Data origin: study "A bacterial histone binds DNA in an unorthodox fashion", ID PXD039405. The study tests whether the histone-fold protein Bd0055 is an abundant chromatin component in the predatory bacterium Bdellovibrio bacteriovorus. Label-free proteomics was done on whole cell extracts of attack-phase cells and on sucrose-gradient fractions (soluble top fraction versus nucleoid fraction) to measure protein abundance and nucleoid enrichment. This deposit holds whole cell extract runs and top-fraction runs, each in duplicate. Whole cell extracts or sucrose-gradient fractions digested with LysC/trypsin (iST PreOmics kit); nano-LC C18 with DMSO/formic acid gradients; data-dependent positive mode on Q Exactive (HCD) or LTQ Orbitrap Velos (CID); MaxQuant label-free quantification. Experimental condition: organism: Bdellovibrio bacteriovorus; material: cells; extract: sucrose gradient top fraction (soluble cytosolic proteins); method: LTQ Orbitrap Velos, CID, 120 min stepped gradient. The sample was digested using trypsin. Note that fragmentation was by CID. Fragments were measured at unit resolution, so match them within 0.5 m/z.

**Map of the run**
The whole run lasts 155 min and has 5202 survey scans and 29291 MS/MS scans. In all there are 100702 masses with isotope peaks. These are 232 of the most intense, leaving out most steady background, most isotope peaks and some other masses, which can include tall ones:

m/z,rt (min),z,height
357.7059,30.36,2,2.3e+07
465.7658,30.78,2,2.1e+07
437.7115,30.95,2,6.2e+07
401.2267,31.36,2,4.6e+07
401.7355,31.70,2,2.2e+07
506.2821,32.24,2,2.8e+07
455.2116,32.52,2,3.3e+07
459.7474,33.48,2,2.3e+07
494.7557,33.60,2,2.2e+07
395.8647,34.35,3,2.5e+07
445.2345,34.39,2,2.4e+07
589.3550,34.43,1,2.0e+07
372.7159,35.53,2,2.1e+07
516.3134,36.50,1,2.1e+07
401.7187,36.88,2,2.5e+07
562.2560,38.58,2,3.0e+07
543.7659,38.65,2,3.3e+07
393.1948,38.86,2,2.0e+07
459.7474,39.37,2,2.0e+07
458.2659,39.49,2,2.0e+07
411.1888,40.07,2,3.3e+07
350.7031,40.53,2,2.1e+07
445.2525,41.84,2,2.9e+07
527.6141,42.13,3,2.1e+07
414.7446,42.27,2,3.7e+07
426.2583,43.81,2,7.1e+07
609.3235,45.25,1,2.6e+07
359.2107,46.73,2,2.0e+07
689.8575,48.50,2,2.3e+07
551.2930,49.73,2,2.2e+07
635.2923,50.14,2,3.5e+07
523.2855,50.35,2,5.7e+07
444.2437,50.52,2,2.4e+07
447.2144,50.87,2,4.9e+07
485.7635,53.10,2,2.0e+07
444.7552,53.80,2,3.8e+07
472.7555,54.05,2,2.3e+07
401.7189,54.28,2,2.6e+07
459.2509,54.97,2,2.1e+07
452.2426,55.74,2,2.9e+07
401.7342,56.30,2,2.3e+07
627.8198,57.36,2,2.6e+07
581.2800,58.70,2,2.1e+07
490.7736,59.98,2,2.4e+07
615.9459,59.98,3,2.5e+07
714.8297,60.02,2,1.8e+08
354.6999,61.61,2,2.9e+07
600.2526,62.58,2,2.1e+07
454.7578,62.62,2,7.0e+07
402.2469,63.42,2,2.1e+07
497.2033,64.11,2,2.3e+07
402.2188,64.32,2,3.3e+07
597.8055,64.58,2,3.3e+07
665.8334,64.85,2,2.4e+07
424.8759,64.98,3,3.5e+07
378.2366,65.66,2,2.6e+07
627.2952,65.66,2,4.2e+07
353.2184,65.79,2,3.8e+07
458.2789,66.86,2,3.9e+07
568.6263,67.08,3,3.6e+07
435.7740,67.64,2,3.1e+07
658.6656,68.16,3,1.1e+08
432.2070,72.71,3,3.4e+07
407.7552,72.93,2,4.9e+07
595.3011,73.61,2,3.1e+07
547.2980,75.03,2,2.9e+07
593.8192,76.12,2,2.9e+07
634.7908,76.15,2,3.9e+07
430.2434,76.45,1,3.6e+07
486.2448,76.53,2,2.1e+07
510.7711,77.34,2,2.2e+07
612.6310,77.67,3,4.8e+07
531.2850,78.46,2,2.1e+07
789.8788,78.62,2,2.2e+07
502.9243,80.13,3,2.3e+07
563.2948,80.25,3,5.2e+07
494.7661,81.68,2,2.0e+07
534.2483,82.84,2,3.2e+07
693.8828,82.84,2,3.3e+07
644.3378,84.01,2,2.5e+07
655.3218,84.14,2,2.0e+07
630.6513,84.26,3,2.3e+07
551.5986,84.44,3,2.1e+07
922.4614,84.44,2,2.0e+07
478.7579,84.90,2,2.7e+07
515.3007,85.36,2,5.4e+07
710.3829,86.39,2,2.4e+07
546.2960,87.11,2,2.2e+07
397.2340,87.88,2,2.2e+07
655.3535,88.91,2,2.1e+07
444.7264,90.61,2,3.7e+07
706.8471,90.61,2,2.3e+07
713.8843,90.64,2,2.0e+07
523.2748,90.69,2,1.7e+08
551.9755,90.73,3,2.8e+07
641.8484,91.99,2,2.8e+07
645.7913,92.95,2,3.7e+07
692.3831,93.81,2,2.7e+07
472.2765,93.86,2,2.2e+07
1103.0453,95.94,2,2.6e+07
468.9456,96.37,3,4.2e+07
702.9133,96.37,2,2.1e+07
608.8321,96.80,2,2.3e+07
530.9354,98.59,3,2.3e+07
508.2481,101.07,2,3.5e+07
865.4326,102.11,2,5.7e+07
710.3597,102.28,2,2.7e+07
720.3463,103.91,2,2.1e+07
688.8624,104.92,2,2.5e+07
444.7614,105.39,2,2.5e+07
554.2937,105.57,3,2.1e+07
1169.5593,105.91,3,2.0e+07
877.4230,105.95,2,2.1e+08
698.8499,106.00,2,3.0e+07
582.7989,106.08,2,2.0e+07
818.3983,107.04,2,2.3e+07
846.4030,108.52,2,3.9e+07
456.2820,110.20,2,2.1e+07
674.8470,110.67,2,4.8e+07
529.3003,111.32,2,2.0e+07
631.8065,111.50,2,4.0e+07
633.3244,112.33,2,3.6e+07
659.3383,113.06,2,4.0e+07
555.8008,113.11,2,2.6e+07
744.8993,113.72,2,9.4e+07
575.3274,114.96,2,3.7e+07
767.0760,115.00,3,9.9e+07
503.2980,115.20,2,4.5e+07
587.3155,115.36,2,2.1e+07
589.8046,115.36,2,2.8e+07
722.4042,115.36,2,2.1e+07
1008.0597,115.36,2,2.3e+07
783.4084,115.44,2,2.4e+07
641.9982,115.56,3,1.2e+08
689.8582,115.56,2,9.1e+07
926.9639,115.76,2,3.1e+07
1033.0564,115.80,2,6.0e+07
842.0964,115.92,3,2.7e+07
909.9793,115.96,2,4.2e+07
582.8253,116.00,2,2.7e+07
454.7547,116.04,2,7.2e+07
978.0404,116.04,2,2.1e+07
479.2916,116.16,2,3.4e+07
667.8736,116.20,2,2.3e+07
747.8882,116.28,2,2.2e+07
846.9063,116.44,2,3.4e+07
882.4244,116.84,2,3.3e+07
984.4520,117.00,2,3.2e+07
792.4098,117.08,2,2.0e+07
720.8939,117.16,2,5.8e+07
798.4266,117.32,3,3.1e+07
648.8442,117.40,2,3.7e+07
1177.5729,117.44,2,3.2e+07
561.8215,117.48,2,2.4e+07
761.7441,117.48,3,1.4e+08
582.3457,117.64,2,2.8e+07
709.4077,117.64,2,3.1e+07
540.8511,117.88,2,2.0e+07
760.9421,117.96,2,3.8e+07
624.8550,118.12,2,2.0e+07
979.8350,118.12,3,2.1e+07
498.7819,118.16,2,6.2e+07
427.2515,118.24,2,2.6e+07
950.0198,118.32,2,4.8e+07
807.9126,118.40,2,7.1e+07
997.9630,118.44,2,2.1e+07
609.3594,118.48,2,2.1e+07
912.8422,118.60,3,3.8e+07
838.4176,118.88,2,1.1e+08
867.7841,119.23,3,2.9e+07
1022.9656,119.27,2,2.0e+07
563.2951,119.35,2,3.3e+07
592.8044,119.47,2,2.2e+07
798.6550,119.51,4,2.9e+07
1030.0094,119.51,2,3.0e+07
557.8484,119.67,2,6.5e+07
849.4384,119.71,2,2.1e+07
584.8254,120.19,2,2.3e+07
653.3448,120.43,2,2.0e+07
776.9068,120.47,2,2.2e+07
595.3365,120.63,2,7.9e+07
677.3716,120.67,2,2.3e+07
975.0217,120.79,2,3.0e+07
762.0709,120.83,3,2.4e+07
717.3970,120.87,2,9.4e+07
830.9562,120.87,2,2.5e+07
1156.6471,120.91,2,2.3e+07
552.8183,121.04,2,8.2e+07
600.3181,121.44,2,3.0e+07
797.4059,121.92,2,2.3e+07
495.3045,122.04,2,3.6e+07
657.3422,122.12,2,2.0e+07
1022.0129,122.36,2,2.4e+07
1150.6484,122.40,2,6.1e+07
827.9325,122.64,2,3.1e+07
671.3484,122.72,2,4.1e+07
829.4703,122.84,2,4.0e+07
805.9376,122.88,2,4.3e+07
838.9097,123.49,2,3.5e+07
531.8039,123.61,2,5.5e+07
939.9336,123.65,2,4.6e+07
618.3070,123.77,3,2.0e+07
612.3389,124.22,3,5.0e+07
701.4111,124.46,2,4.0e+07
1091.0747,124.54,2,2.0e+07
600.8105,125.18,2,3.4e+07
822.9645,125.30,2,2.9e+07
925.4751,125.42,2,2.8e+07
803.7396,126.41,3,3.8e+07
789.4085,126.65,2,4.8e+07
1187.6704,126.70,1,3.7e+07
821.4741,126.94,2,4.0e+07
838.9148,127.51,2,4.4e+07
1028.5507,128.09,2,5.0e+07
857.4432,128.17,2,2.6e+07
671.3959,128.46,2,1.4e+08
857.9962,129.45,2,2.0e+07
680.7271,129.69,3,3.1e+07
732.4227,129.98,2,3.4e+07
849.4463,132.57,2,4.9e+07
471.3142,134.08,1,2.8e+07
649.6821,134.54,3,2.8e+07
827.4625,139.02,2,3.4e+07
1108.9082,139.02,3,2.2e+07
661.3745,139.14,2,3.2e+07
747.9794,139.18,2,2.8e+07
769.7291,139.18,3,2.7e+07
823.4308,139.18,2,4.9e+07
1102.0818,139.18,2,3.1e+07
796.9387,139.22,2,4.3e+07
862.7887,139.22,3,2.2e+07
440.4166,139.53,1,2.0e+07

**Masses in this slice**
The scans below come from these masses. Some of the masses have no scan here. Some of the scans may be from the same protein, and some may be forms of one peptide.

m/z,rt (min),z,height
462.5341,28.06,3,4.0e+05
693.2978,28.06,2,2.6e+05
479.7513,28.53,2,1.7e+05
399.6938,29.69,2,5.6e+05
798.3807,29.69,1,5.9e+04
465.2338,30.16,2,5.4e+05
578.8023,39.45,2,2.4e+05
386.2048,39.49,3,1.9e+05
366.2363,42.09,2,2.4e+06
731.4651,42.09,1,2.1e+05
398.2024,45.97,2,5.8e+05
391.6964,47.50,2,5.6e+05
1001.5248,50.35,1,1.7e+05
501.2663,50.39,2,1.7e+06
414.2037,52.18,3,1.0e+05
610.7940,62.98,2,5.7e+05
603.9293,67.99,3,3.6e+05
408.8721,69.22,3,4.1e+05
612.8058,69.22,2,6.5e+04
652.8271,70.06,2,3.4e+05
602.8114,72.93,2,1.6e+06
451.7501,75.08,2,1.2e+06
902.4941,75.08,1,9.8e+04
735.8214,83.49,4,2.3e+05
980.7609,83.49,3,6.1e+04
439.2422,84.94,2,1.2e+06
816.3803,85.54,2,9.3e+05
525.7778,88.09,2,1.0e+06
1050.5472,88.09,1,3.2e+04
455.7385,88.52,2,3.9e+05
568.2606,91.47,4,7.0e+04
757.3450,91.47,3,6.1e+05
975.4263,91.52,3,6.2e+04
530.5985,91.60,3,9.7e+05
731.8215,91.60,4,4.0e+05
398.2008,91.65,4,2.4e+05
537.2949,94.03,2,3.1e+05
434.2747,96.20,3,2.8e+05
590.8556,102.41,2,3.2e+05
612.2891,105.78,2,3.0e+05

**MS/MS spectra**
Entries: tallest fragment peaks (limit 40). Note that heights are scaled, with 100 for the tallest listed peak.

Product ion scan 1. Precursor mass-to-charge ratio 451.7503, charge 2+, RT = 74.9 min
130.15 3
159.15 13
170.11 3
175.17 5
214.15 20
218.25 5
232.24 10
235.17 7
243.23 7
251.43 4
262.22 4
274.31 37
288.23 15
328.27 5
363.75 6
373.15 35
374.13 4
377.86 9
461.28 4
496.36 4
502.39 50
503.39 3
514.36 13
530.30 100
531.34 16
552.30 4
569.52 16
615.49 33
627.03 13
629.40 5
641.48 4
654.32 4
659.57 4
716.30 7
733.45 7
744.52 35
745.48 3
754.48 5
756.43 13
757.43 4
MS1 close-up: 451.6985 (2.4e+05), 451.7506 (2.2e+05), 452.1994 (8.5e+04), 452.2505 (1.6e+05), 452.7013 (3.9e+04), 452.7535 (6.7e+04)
Interpretation: SAELLDVR
Assignment confidence: 99%
Source protein: Aspartokinase (lysC, Q6MRF3)
Annotation: b2 159.15 | y1 175.17 | y2 274.31 | b3 288.23 | y6(2+) 373.15 | b5-18 496.36 | y4 502.39 | y4 iso1 503.39 | b5 514.36 | y5 615.49 | b6 629.40 | y6 744.52 | y6 iso1 745.48

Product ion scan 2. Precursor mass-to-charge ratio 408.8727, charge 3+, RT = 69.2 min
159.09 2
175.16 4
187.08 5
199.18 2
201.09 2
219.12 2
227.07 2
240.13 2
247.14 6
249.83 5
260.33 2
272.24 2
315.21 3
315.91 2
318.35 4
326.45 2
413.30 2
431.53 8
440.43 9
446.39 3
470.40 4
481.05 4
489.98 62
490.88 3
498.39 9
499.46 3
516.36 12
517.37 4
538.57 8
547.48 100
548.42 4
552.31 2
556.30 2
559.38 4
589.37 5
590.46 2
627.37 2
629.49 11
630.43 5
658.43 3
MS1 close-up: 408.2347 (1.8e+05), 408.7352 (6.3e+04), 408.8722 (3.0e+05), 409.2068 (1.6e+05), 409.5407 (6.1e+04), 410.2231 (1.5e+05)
Interpretation: MDVEDHPLIR
Assignment confidence: 99%
Source protein: Aspartokinase (lysC, Q6MRF3)
Annotation: y1 175.16 | a2 219.12 | b2 247.14 | y7(2+) 440.43 | y8(2+) 489.98 | y4 498.39 | y4 iso1 499.46 | y9-18(2+) 538.57 | y9(2+) 547.48

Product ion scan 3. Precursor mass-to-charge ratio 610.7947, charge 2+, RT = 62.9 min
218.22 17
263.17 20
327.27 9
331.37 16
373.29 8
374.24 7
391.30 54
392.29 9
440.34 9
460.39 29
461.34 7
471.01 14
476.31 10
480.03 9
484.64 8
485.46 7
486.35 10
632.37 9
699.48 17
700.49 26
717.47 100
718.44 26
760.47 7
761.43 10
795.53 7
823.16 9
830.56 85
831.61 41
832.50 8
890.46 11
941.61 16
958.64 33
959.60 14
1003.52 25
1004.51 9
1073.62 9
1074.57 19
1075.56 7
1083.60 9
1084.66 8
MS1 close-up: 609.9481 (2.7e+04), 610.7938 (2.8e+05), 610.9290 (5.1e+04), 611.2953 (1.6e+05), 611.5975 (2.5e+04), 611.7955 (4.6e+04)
Interpretation: M[+15.9949]DQLQEEIAK
Assignment confidence: 99%
Source protein: Threonine--tRNA ligase (thrS, Q6MML0)
Annotation: y2 218.22 | b2 263.17 | y3 331.37 | b3-18 373.29 | b3 391.30 | b3 iso1 392.29 | y4 460.39 | y4 iso1 461.34 | y8-18(2+) 471.01 | a4 476.31 | y8(2+) 480.03 | b4-18 486.35 | b5 632.37 | y6-18 699.48 | y6-17 700.49 | y6 717.47 | y6 iso1 718.44 | b6 761.43 | y7 830.56 | y7 iso1 831.61 | b7 890.46 | y8-17 941.61 | y8 958.64 | y8 iso1 959.60 | b8 1003.52 | b8 iso1 1004.51 | y9 1073.62 | b9 1074.57 | b9 iso1 1075.56

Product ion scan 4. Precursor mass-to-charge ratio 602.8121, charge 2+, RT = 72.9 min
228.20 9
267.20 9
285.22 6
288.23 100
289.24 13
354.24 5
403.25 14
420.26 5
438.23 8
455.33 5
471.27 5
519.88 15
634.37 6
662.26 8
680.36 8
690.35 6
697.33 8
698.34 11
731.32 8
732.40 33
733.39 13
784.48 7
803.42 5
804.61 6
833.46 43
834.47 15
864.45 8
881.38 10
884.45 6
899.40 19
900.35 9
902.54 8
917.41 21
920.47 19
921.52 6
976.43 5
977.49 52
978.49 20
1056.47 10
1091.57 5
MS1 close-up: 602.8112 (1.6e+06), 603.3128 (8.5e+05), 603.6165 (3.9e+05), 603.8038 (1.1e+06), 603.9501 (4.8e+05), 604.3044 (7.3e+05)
Interpretation: LNGSTEISDLR
Assignment confidence: 50%
Alternative assignments: INGSTEISDLR (prob. 50%)
These differ only by I and L, which have the same mass.
Source protein: Threonine--tRNA ligase (thrS, Q6MML0)
Annotation, taking the likeliest candidate: b2 228.20 | b3-18 267.20 | b3 285.22 | y2 288.23 | b4-18 354.24 | y3 403.25 | b5-18 455.33 | b7-18 697.33 | b7-17 698.34 | y6 732.40 | y6 iso1 733.39 | b8-18 784.48 | y7 833.46 | y7 iso1 834.47 | b9-18 899.40 | b9-18 iso1 900.35 | y8-18 902.54 | b9 917.41 | y8 920.47 | y8 iso1 921.52 | y9 977.49 | y9 iso1 978.49 | y10 1091.57

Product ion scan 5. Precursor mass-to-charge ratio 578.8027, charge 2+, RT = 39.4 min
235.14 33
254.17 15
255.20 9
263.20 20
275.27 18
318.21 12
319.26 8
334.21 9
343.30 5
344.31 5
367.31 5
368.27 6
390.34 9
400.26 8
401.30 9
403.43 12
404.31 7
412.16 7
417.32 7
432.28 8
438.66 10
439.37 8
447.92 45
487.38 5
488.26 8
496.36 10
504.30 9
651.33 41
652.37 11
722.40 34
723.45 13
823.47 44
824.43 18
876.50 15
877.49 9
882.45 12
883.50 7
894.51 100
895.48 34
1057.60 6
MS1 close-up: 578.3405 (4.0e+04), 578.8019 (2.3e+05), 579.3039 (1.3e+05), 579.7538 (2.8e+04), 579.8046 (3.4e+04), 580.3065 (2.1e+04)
Interpretation: VYATAFNDKK
Assignment confidence: 99%
Source protein: Threonine--tRNA ligase (thrS, Q6MML0)
Annotation: a2 235.14 | b2 263.20 | y2 275.27 | b3 334.21 | y3 390.34 | y7-18(2+) 403.43 | y7(2+) 412.16 | b4-18 417.32 | y8(2+) 447.92 | y4-17 487.38 | b5-18 488.26 | y4 504.30 | y5 651.33 | y5 iso1 652.37 | y6 722.40 | y6 iso1 723.45 | y7 823.47 | y7 iso1 824.43 | y8-18 876.50 | b8 882.45 | b8 iso1 883.50 | y8 894.51 | y8 iso1 895.48 | y9 1057.60

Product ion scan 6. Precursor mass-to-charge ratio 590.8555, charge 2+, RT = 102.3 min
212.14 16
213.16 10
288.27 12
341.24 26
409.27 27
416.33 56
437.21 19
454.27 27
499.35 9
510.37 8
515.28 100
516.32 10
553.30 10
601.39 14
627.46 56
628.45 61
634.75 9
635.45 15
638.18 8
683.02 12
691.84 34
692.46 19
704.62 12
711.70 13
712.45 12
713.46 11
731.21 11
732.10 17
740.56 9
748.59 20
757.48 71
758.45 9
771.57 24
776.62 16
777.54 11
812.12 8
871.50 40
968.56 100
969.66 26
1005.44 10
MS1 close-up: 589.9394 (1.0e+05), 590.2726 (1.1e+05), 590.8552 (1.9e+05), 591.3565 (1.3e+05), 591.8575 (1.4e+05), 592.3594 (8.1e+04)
Interpretation: IVPNELVQLR
Assignment confidence: 99%
Source protein: Polyketide cyclase (Bd3674, Q6MH82)
Annotation: b2 213.16 | y2 288.27 | y3 416.33 | y4 515.28 | y4 iso1 516.32 | b5 553.30 | y5 628.45 | y6 757.48 | y6 iso1 758.45 | y7 871.50 | y8 968.56 | y8 iso1 969.66

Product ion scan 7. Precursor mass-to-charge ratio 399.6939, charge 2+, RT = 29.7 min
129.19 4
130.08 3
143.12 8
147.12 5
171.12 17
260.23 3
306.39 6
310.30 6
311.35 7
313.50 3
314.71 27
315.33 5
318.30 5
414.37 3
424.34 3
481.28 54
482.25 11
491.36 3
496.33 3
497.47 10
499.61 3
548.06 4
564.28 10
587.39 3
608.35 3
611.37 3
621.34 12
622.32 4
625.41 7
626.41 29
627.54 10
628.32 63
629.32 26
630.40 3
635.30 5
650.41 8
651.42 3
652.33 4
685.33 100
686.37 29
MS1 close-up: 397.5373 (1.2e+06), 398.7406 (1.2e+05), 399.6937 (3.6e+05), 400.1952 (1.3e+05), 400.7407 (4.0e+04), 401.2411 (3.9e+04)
Interpretation: LGM[+15.9949]GNYK
Assignment confidence: 99%
Source protein: Threonine--tRNA ligase (thrS, Q6MML0)
Annotation: y1-18 129.19 | a2 143.12 | y1 147.12 | b2 171.12 | y2 310.30 | y5(2+) 314.71 | b3 318.30 | y3 424.34 | y4 481.28 | y4 iso1 482.25 | y5-17 611.37 | y5 628.32 | y5 iso1 629.32 | b6-17 635.30 | b6 652.33 | y6 685.33 | y6 iso1 686.37

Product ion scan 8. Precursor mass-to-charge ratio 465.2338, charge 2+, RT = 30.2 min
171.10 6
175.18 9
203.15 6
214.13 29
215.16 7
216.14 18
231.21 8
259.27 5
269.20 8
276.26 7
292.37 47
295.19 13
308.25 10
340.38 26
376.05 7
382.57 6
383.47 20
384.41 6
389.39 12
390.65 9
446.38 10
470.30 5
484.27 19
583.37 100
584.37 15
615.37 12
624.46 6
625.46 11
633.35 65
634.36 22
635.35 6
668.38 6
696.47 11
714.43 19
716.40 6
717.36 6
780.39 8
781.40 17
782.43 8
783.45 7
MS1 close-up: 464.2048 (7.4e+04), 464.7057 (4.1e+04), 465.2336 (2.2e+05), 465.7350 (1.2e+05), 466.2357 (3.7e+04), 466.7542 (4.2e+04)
Interpretation: SGAMHGLTR
Assignment confidence: 99%
Source protein: Threonine--tRNA ligase (thrS, Q6MML0)
Annotation: y1 175.18 | b3 216.14 | y2-17 259.27 | y2 276.26 | y5(2+) 292.37 | y3 389.39 | y4 446.38 | b5 484.27 | y5 583.37 | y5 iso1 584.37 | y6-18 696.47 | y6 714.43

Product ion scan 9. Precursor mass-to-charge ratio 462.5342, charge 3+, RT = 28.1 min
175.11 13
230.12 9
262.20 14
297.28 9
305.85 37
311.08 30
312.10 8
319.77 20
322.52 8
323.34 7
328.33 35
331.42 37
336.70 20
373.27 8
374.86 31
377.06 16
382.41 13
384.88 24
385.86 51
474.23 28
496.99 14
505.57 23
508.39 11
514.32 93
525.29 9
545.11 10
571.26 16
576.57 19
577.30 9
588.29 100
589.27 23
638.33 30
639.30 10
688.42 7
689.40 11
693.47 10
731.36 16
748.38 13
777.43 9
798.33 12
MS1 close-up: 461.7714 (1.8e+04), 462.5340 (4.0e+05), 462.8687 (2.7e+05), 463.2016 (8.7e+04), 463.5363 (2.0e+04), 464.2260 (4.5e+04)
Interpretation: TGHDNLC[+57.0215]NDPSR
Assignment confidence: 99%
Source protein: Putative alcohol dehydrogenase I (adh, Q6MJG4)
Annotation: y1 175.11 | y2 262.20 | b6(2+) 319.77 | y6(2+) 374.86 | y4 474.23 | b9(2+) 514.32 | b5 525.29 | y5-17 571.26 | y5 588.29 | y5 iso1 589.27 | b6 638.33 | b6 iso1 639.30 | y6 748.38 | b7 798.33

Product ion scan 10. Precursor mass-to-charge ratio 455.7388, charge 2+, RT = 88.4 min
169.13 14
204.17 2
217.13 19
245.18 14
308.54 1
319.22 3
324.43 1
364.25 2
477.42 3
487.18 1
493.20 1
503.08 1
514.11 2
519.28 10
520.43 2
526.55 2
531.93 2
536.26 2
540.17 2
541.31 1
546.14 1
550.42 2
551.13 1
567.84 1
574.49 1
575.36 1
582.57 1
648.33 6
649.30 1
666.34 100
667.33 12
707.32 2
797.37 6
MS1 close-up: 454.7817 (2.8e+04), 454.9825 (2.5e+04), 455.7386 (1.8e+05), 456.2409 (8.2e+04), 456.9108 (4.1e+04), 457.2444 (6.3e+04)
Interpretation: LMFTVDGK
Assignment confidence: 99%
Source protein: Flagellar hook protein FlgE (flgE, Q6MHY9)
Annotation: y2 204.17 | a2 217.13 | b2 245.18 | y3 319.22 | b4 493.20 | y5 519.28 | y5 iso1 520.43 | y6-18 648.33 | y6 666.34 | y6 iso1 667.33 | b6 707.32 | y7 797.37

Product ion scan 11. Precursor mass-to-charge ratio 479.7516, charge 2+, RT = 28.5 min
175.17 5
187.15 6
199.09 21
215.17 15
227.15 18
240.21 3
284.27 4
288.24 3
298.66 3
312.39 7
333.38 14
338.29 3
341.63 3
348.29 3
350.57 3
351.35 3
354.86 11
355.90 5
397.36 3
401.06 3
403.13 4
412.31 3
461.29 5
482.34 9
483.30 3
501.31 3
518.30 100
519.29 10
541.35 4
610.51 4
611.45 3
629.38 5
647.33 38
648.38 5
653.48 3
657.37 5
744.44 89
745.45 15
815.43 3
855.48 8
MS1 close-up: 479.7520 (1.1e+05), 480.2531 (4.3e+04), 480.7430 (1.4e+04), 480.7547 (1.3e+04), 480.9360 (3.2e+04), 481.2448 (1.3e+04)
Interpretation: LTPEGQGTR
Assignment confidence: 99%
Source protein: Polyketide cyclase (Bd3674, Q6MH82)
Annotation: y1 175.17 | a2 187.15 | b2 215.17 | a3 284.27 | y3 333.38 | y4 461.29 | y5-17 501.31 | y5 518.30 | y5 iso1 519.29 | y6-18 629.38 | y6 647.33 | y6 iso1 648.38 | y7 744.44 | y7 iso1 745.45

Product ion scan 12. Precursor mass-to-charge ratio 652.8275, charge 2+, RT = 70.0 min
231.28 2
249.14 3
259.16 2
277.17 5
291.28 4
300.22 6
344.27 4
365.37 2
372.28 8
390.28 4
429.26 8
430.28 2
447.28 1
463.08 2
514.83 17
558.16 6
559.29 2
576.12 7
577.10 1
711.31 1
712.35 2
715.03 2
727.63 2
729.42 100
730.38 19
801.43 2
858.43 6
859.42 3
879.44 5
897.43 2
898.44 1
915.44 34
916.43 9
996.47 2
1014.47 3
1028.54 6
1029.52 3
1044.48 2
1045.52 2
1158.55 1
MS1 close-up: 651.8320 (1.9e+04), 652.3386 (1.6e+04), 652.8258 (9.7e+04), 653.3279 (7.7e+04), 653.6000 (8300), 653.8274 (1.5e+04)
Interpretation: EFIGEPNQVGSK
Assignment confidence: 99%
Source protein: Polyketide cyclase (Bd3674, Q6MH82)
Annotation: a2 249.14 | b2-18 259.16 | b2 277.17 | y3 291.28 | y7(2+) 365.37 | y4-18 or b3-18 372.28 | b4-18 429.26 | b4-18 iso1 430.28 | b4 447.28 | y10(2+) 514.83 | b5-18 558.16 | y7 729.42 | y7 iso1 730.38 | y8 858.43 | y8 iso1 859.42 | y9 915.44 | y9 iso1 916.43 | b9-18 996.47 | b9 1014.47 | y10 1028.54 | y10 iso1 1029.52

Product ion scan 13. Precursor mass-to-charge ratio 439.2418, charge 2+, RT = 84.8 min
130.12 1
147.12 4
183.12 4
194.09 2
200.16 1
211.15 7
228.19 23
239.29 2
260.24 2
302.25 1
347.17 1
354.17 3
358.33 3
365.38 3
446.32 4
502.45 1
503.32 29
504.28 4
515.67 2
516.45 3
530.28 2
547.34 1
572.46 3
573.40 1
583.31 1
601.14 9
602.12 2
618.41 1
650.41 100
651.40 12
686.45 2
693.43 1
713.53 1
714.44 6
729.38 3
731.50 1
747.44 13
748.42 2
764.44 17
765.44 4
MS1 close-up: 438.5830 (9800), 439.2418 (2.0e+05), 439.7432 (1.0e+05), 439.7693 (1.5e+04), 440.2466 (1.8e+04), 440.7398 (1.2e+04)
Interpretation: INFGDAIK
Assignment confidence: 50%
Alternative assignments: LNFGDAIK (prob. 50%)
These differ only by I and L, which have the same mass.
Source protein: Flagellar hook protein FlgE (flgE, Q6MHY9)
Annotation, taking the likeliest candidate: y1 147.12 | b2-17 211.15 | b2 228.19 | y2 260.24 | b3-17 358.33 | y4 446.32 | y5 503.32 | y5 iso1 504.28 | b5-17 530.28 | b5 547.34 | y6 650.41 | y6 iso1 651.40 | b7-17 714.44 | y7-17 747.44 | y7-17 iso1 748.42 | y7 764.44 | y7 iso1 765.44

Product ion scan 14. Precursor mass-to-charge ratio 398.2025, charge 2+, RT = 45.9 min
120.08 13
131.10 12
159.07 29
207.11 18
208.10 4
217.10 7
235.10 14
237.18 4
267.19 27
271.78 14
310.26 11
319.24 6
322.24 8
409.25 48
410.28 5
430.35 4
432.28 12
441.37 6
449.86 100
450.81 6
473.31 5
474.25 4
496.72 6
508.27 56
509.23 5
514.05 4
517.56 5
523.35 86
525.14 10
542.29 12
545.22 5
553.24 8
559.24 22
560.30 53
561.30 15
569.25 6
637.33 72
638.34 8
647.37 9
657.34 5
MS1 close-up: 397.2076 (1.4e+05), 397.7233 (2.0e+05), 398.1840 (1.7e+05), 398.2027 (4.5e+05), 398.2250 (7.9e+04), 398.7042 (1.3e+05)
Interpretation: SAEVSFR
Assignment confidence: 75%
Alternative assignments: something unlisted (prob. 25%)
Source protein: Aspartokinase (lysC, Q6MRF3), if the peptide is right
Annotation: imm(F) 120.08 | a2 131.10 | b2 159.07 | y5-18(2+) 310.26 | y5(2+) 319.24 | y2 322.24 | y3 409.25 | y3 iso1 410.28 | b5 474.25 | y4 508.27 | y4 iso1 509.23 | y5 637.33 | y5 iso1 638.34

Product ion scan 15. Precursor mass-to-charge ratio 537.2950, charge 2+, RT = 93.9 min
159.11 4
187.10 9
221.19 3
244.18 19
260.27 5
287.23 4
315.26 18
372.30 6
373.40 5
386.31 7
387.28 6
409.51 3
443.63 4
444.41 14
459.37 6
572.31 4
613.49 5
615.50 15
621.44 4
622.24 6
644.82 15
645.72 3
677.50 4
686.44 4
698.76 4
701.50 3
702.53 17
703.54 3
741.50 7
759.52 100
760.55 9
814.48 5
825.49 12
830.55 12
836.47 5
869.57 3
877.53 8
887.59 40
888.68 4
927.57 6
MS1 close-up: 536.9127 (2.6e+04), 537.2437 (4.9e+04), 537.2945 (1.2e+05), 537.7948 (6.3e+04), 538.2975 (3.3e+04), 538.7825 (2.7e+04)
Interpretation: DAGAGSIEILK
Assignment confidence: 99%
Source protein: Polyketide cyclase (Bd3674, Q6MH82)
Annotation: a2 159.11 | b2 187.10 | b3 244.18 | y2 260.27 | a4 287.23 | b4 315.26 | b5 372.30 | y3 373.40 | y9(2+) 444.41 | b6 459.37 | b7 572.31 | y5 615.50 | b8 701.50 | y6 702.53 | y6 iso1 703.54 | y7-18 741.50 | y7 759.52 | y7 iso1 760.55 | b9 814.48 | y8 830.55 | y9-18 869.57 | y9 887.59 | y9 iso1 888.68 | b10 927.57

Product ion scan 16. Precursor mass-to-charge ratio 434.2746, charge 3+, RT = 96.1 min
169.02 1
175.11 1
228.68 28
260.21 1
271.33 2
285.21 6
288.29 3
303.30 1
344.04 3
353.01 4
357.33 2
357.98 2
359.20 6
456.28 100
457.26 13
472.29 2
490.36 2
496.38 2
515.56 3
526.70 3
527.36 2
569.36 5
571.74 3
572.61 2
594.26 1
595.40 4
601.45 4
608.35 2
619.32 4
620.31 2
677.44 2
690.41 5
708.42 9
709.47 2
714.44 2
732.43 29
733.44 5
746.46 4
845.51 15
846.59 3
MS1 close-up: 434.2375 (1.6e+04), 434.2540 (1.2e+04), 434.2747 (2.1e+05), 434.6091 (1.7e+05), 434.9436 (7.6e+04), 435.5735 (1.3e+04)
Interpretation: VLHPATLLPAIR
Assignment confidence: 99%
Source protein: Aspartokinase (lysC, Q6MRF3)
Annotation: y1 175.11 | y4(2+) 228.68 | y5(2+) 285.21 | y2 288.29 | y3 359.20 | y4 456.28 | y4 iso1 457.26 | y5 569.36 | b6 619.32 | b6 iso1 620.31 | b7-18 714.44 | b7 732.43 | b7 iso1 733.44 | b8 845.51 | b8 iso1 846.59

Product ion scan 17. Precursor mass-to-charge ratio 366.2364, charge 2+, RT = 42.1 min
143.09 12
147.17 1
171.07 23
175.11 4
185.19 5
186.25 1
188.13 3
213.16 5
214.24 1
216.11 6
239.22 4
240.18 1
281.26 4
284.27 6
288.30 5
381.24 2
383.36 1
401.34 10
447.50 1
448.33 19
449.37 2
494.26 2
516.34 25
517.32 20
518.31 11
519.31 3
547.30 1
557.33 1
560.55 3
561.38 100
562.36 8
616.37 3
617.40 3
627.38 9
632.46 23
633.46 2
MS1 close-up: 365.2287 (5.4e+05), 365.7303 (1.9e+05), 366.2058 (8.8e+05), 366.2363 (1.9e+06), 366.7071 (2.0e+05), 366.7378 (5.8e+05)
Interpretation: VALVTTK
Assignment confidence: 90%
Source protein: Threonine--tRNA ligase (thrS, Q6MML0)
Annotation: a2 143.09 | y1 147.17 | b2 171.07 | y5(2+) 281.26 | b3 284.27 | b4 383.36 | y4 448.33 | y4 iso1 449.37 | y5 561.38 | y5 iso1 562.36 | y6 632.46 | y6 iso1 633.46

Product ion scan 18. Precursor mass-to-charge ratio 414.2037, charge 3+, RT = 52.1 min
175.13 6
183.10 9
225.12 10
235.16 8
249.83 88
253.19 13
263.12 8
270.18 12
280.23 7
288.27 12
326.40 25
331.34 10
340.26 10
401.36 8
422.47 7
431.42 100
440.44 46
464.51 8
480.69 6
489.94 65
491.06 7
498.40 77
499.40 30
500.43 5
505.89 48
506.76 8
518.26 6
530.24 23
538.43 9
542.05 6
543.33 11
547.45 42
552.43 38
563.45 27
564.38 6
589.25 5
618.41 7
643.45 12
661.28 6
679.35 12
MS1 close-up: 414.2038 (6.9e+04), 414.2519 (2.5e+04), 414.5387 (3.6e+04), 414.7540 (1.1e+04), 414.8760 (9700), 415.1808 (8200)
Against scan 2, the neutral mass is about 15.99 Da heavier. The peaks in common include that scan's y1, y4, y7(2+), y8(2+) and y9(2+). Shifted by that mass: scan 2's b2 to 263.12.
Interpretation: M[+15.9949]DVEDHPLIR
Assignment confidence: 99%
Source protein: Aspartokinase (lysC, Q6MRF3)
Annotation: y1 175.13 | a2 235.16 | y4(2+) 249.83 | b2 263.12 | y2-18 270.18 | y2 288.27 | y3 401.36 | y7(2+) 440.44 | y8(2+) 489.94 | y4 498.40 | y4 iso1 499.40 | y9-18(2+) 538.43 | y9(2+) 547.45 | y5-17 618.41

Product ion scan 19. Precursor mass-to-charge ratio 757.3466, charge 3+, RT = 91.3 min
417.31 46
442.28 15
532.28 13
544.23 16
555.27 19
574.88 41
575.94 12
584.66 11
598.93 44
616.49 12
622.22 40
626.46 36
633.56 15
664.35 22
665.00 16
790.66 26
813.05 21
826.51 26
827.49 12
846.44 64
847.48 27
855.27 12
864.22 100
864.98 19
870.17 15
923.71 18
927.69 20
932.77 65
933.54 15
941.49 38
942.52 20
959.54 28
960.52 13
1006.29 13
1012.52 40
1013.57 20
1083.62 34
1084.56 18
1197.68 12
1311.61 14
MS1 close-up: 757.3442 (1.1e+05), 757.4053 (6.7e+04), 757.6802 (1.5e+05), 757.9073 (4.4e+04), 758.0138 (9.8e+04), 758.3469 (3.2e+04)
Interpretation: DGSFHFDREGYLVTNDNQR
Assignment confidence: 99%
Source protein: Flagellar hook protein FlgE (flgE, Q6MHY9)
Annotation: y3 417.31 | y4 532.28 | b5 544.23 | b10(2+) 574.88 | y15(3+) 622.22 | y13(2+) 790.66 | b14(2+) 813.05 | y7 846.44 | y7 iso1 847.48 | y14(2+) 864.22 | b15(2+) 870.17 | y15-18(2+) 923.71 | b16(2+) 927.69 | y15(2+) 932.77 | y8 959.54 | y8 iso1 960.52 | y16(2+) 1006.29 | b11 1311.61

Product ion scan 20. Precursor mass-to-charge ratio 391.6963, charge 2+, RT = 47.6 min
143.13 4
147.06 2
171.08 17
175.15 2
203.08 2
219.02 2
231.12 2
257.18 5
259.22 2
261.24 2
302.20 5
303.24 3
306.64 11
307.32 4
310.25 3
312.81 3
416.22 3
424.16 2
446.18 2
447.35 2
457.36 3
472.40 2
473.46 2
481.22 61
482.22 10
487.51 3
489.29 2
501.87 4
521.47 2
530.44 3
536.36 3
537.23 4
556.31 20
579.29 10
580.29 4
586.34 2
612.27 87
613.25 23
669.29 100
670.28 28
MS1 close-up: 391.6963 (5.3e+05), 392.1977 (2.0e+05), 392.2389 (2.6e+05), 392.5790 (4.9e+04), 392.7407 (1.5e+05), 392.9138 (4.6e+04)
Compared with scan 7, this peptide measures about 16.00 Da lighter. Shared peaks include scan 7's b2, y1, y2, y3 and y4. Shifted by that mass, divided by the ion's charge: that scan's b3 to 302.20, y5 to 612.27, y5(2+) to 306.64, y6 to 669.29.
Interpretation: LGMGNYK
Assignment confidence: 99%
Source protein: Threonine--tRNA ligase (thrS, Q6MML0)
Annotation: a2 143.13 | y1 147.06 | b2 171.08 | b3 302.20 | y5(2+) 306.64 | y2 310.25 | y3 424.16 | y4 481.22 | y4 iso1 482.22 | y5 612.27 | y5 iso1 613.25 | y6 669.29 | y6 iso1 670.28

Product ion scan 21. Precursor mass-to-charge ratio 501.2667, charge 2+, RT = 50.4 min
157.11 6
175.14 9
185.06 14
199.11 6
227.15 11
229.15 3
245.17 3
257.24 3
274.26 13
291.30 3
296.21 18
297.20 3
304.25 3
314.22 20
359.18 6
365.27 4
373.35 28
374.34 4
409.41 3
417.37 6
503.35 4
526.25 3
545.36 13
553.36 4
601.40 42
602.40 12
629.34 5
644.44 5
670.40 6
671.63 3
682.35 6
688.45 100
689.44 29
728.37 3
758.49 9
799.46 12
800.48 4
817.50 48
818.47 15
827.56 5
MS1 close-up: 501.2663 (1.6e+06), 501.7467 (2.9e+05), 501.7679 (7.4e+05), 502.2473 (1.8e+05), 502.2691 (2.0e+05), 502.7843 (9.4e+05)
Interpretation: SPESVEVVR
Assignment confidence: 99%
Source protein: Threonine--tRNA ligase (thrS, Q6MML0)
Annotation: y1 175.14 | b2 185.06 | y2-17 257.24 | y2 274.26 | b3-18 296.21 | b3 314.22 | y3 373.35 | y3 iso1 374.34 | y7(2+) 409.41 | y5 601.40 | y5 iso1 602.40 | b6 629.34 | y6-18 670.40 | y6 688.45 | y6 iso1 689.44 | b7 728.37 | y7-18 or a8 799.46 | y7 817.50 | y7 iso1 818.47 | b8 827.56

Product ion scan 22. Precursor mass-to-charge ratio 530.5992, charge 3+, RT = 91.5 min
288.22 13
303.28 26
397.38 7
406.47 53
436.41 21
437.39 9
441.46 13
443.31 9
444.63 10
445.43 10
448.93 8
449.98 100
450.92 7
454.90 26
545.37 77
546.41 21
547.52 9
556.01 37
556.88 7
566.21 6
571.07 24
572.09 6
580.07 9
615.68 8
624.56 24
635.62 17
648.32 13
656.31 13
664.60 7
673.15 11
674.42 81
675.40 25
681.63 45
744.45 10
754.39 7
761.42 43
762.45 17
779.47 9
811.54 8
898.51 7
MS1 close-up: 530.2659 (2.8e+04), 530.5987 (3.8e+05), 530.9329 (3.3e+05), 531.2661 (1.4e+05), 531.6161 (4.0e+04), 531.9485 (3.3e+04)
Interpretation: EVNHWLHELEAGR
Assignment confidence: 99%
Source protein: Putative alcohol dehydrogenase I (adh, Q6MJG4)
Annotation: y3 303.28 | y7-18(2+) 397.38 | y7(2+) 406.47 | b7-18(2+) 449.98 | y11(3+) 454.90 | y5 545.37 | y5 iso1 546.41 | y9(2+) 556.01 | b9-18(2+) 571.07 | b9(2+) 580.07 | y10(2+) 624.56 | b10-18(2+) 635.62 | b5-18 648.32 | y6 674.42 | y6 iso1 675.40 | y11(2+) 681.63 | b6-18 761.42 | b6-18 iso1 762.45 | b6 779.47 | y7 811.54 | b7-18 898.51

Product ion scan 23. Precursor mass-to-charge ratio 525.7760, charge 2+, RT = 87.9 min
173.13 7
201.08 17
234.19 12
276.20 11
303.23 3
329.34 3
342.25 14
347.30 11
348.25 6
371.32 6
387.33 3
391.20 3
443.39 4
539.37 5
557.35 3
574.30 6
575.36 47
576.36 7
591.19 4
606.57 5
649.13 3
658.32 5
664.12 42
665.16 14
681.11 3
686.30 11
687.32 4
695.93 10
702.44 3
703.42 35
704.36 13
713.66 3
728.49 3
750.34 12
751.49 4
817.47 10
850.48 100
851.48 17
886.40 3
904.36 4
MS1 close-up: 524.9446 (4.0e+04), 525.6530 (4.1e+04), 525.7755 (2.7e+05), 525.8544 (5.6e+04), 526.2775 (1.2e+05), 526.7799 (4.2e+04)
Interpretation: AEFQDIISK
Assignment confidence: 99%
Source protein: Flagellar hook protein FlgE (flgE, Q6MHY9)
Annotation: a2 173.13 | b2 201.08 | y2 234.19 | y3-18 329.34 | y3 347.30 | y4-17 443.39 | y5-18 557.35 | b5-17 574.30 | y5 575.36 | y5 iso1 576.36 | b5 591.19 | b6-18 686.30 | y6 703.42 | b6 704.36 | b7 817.47 | y7 850.48 | y7 iso1 851.48 | b8-18 886.40 | b8 904.36

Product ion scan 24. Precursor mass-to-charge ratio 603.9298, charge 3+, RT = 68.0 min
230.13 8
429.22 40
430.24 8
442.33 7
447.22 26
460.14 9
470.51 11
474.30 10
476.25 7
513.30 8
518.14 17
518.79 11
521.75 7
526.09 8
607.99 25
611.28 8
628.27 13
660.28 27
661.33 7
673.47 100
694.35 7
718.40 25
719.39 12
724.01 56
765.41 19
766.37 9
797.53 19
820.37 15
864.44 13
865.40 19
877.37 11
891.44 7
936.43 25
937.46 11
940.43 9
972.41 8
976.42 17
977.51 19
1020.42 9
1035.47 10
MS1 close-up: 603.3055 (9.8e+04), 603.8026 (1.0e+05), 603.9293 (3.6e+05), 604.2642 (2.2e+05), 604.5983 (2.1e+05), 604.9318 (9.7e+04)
Interpretation: ESFTMGHEAC[+57.0215]GEVVEK
Assignment confidence: 99%
Source protein: Putative alcohol dehydrogenase I (adh, Q6MJG4)
Annotation: b4-18 447.22 | b8(2+) 460.14 | y4 474.30 | y11(2+) 607.99 | y6 660.28 | y6 iso1 661.33 | y12(2+) 673.47 | b13(2+) 718.40 | y13(2+) 724.01 | y14(2+) 797.53 | y7 820.37 | y8 891.44 | b9-18 972.41 | y9 1020.42

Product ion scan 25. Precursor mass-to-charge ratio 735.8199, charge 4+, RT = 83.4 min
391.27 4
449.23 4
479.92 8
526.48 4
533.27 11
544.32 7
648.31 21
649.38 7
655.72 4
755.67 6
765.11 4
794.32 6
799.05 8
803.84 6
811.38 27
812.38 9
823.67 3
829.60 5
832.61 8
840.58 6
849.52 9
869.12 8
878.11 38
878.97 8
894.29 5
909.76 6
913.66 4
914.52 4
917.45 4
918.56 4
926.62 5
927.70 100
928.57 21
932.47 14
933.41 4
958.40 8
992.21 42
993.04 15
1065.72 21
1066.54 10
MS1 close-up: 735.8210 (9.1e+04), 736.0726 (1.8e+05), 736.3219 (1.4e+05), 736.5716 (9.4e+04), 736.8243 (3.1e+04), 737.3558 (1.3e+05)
Interpretation: KFDPADPYSTSHYSTGVEM[+15.9949]YDSQGNK
Assignment confidence: 99%
Source protein: Flagellar hook protein FlgE (flgE, Q6MHY9)
Annotation: b3 391.27 | y8(2+) 479.92 | y5 533.27 | y9(2+) 544.32 | y6 648.31 | y6 iso1 649.38 | y7-17 794.32 | b14(2+) 799.05 | y7 811.38 | y7 iso1 812.38 | b15(2+) 849.52 | b16(2+) 878.11 | b8-17 917.45 | b17(2+) 927.70 | y8 958.40 | b18(2+) 992.21 | b19(2+) 1065.72

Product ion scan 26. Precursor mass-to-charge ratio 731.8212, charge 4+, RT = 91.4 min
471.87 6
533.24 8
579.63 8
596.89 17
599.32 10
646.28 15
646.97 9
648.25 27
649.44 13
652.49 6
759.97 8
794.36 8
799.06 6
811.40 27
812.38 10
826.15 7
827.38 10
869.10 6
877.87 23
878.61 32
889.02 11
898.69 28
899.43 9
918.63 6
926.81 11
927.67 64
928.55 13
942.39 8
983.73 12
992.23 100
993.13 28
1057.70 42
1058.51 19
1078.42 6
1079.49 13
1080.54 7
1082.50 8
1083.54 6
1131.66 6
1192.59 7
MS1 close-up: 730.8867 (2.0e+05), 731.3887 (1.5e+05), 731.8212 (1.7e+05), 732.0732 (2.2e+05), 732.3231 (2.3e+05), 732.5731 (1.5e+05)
Against scan 25, the neutral mass is about 15.99 Da lighter. Shared peaks include scan 25's b14(2+), b16(2+), b17(2+), b18(2+), y5, y6 and y7. Shifted by that mass, divided by the ion's charge: that scan's b19(2+) to 1057.70, y8 to 942.39, y8(2+) to 471.87.
Interpretation: KFDPADPYSTSHYSTGVEMYDSQGNK
Assignment confidence: 90%
Source protein: Flagellar hook protein FlgE (flgE, Q6MHY9)
Annotation: y8(2+) 471.87 | y5 533.24 | a6 646.28 | y6 648.25 | y6 iso1 649.44 | b20(3+) 759.97 | y7-17 794.36 | b14(2+) 799.06 | y7 811.40 | y7 iso1 812.38 | b22(3+) 827.38 | b16-18(2+) 869.10 | b16(2+) 877.87 | b24(3+) 889.02 | b17-18(2+) 918.63 | b17(2+) 927.67 | y8 942.39 | b18(2+) 992.23 | b19(2+) 1057.70 | b11-17 1192.59

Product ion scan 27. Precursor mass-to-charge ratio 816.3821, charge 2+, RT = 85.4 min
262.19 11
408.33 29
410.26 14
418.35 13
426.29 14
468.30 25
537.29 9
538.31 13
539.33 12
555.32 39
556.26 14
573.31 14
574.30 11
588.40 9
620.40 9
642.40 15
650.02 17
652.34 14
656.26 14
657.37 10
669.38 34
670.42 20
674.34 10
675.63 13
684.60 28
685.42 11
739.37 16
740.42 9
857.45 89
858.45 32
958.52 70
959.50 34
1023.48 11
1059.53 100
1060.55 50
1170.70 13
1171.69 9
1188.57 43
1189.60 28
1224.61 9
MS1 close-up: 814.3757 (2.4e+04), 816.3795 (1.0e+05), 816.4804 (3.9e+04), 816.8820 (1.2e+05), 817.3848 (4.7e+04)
Interpretation: LDSQETTSTNFNFK
Assignment confidence: 99%
Source protein: Flagellar hook protein FlgE (flgE, Q6MHY9)
Annotation: y3 408.33 | b4-18 426.29 | y4-18 537.29 | y4-17 538.31 | y4 555.32 | b5 573.31 | y11-18(2+) 650.02 | y5-17 652.34 | b6-18 656.26 | y5 669.38 | b6 674.34 | y7 857.45 | y7 iso1 858.45 | y8 958.52 | y8 iso1 959.50 | y9 1059.53 | y9 iso1 1060.55 | y10 1188.57 | y10 iso1 1189.60 | b11 1224.61

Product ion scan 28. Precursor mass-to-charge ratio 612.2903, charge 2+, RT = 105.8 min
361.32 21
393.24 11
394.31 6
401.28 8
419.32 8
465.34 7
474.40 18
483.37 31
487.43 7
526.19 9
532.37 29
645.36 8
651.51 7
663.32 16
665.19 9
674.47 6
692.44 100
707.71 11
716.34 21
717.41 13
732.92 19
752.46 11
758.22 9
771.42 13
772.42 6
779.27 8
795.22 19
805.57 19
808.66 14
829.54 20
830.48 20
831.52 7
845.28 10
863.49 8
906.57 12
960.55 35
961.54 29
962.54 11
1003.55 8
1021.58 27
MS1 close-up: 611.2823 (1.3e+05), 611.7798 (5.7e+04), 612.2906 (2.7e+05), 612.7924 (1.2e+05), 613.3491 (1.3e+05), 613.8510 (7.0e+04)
Interpretation: AMDTLMSLGER
Assignment confidence: 99%
Source protein: Aspartokinase (lysC, Q6MRF3)
Annotation: y3 361.32 | b4-18 401.28 | b4 419.32 | y4 474.40 | b5 532.37 | b6-18 645.36 | b6 663.32 | y6-18 674.47 | y6 692.44 | y7 805.57 | b8 863.49 | y8 906.57 | y9-18 1003.55 | y9 1021.58

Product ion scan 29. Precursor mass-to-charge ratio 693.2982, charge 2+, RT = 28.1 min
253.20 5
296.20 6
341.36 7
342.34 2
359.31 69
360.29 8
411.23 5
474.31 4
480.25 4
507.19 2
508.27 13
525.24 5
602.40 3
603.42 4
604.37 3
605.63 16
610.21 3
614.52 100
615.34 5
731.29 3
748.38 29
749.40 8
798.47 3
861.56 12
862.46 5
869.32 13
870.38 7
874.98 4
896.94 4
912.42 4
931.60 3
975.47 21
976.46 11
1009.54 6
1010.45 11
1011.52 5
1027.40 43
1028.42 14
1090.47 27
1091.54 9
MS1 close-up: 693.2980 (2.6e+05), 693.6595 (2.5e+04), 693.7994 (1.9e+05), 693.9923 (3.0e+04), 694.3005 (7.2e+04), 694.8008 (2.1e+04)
The same neutral mass as scan 9, at another charge and at about the same time. Shared peaks include that scan's b5, b7, y4 and y6.
Interpretation: TGHDNLC[+57.0215]NDPSR
Assignment confidence: 99%
Source protein: Putative alcohol dehydrogenase I (adh, Q6MJG4)
Annotation: b3 296.20 | y3 359.31 | y3 iso1 360.29 | b4 411.23 | y4 474.31 | b5-18 507.19 | b5-17 508.27 | b5 525.24 | y10(2+) 614.52 | y6-17 731.29 | y6 748.38 | y6 iso1 749.40 | b7 798.47 | y7 861.56 | y7 iso1 862.46 | b8 912.42 | y8 975.47 | y8 iso1 976.46 | b9-18 1009.54 | b9-17 1010.45 | b9-17 iso1 1011.52 | b9 1027.40 | b9 iso1 1028.42 | y9 1090.47 | y9 iso1 1091.54

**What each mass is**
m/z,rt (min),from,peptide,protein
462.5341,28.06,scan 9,TGHDNLC[+57.0215]NDPSR,adh
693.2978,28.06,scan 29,TGHDNLC[+57.0215]NDPSR,adh
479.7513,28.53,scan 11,LTPEGQGTR,Polyketide cyclase (Q6MH82)
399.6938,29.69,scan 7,LGM[+15.9949]GNYK,thrS
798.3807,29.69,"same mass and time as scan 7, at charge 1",LGM[+15.9949]GNYK,thrS
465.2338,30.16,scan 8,SGAMHGLTR,thrS
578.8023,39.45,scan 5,VYATAFNDKK,thrS
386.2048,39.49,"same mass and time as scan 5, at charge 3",VYATAFNDKK,thrS
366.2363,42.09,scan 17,VALVTTK,thrS
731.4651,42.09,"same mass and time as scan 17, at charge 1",VALVTTK,thrS
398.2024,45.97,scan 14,SAEVSFR (uncertain),"lysC, if the peptide is right"
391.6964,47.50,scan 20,LGMGNYK,thrS
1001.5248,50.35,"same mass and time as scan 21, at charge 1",SPESVEVVR,thrS
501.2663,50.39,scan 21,SPESVEVVR,thrS
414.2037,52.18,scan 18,M[+15.9949]DVEDHPLIR,lysC
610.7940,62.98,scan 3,M[+15.9949]DQLQEEIAK,thrS
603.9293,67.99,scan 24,ESFTMGHEAC[+57.0215]GEVVEK,adh
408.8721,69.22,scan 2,MDVEDHPLIR,lysC
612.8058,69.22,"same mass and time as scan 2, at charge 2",MDVEDHPLIR,lysC
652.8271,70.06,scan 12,EFIGEPNQVGSK,Polyketide cyclase (Q6MH82)
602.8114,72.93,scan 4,LNGSTEISDLR (I or L uncertain),thrS
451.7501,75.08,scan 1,SAELLDVR,lysC
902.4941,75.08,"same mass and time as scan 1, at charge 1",SAELLDVR,lysC
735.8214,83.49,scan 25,KFDPADPYSTSHYSTGVEM[+15.9949]YDSQGNK,flgE
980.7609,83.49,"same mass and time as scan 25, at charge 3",KFDPADPYSTSHYSTGVEM[+15.9949]YDSQGNK,flgE
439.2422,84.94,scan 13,INFGDAIK (I or L uncertain),flgE
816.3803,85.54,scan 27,LDSQETTSTNFNFK,flgE
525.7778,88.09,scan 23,AEFQDIISK,flgE
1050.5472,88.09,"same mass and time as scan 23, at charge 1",AEFQDIISK,flgE
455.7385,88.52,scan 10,LMFTVDGK,flgE
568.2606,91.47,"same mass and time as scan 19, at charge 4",DGSFHFDREGYLVTNDNQR,flgE
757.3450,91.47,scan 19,DGSFHFDREGYLVTNDNQR,flgE
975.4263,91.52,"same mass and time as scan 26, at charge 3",KFDPADPYSTSHYSTGVEMYDSQGNK,flgE
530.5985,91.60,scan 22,EVNHWLHELEAGR,adh
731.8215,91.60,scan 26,KFDPADPYSTSHYSTGVEMYDSQGNK,flgE
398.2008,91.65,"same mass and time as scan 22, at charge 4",EVNHWLHELEAGR,adh
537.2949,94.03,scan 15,DAGAGSIEILK,Polyketide cyclase (Q6MH82)
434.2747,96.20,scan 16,VLHPATLLPAIR,lysC
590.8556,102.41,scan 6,IVPNELVQLR,Polyketide cyclase (Q6MH82)
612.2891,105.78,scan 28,AMDTLMSLGER,lysC

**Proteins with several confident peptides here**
- Scans 1, 2, 16, 18 and 28: 4 peptides of Aspartokinase (lysC, Q6MRF3). These scans cover residues 114-124, 146-153, 269-280 and 302-311 of its 460 residues. Scan 14 may belong here too.
- Scans 3, 4, 5, 7, 8, 17, 20 and 21: 7 peptides of Threonine--tRNA ligase (thrS, Q6MML0). These scans cover residues 44-54, 63-78, 226-235, 375-383, 398-407 and 419-425 of its 656 residues.
- Scans 6, 11, 12 and 15: 4 peptides of Polyketide cyclase (Bd3674, Q6MH82). These scans cover residues 68-79, 87-107 and 124-132 of its 176 residues.
- Scans 9, 22, 24 and 29: 3 peptides of Putative alcohol dehydrogenase I (adh, Q6MJG4). These scans cover residues 53-68, 98-109 and 311-323 of its 332 residues.
- Scans 10, 13, 19, 23, 25, 26 and 27: 6 peptides of Flagellar hook protein FlgE (flgE, Q6MHY9). These scans cover residues 41-49, 108-126, 175-200, 242-263 and 274-281 of its 427 residues.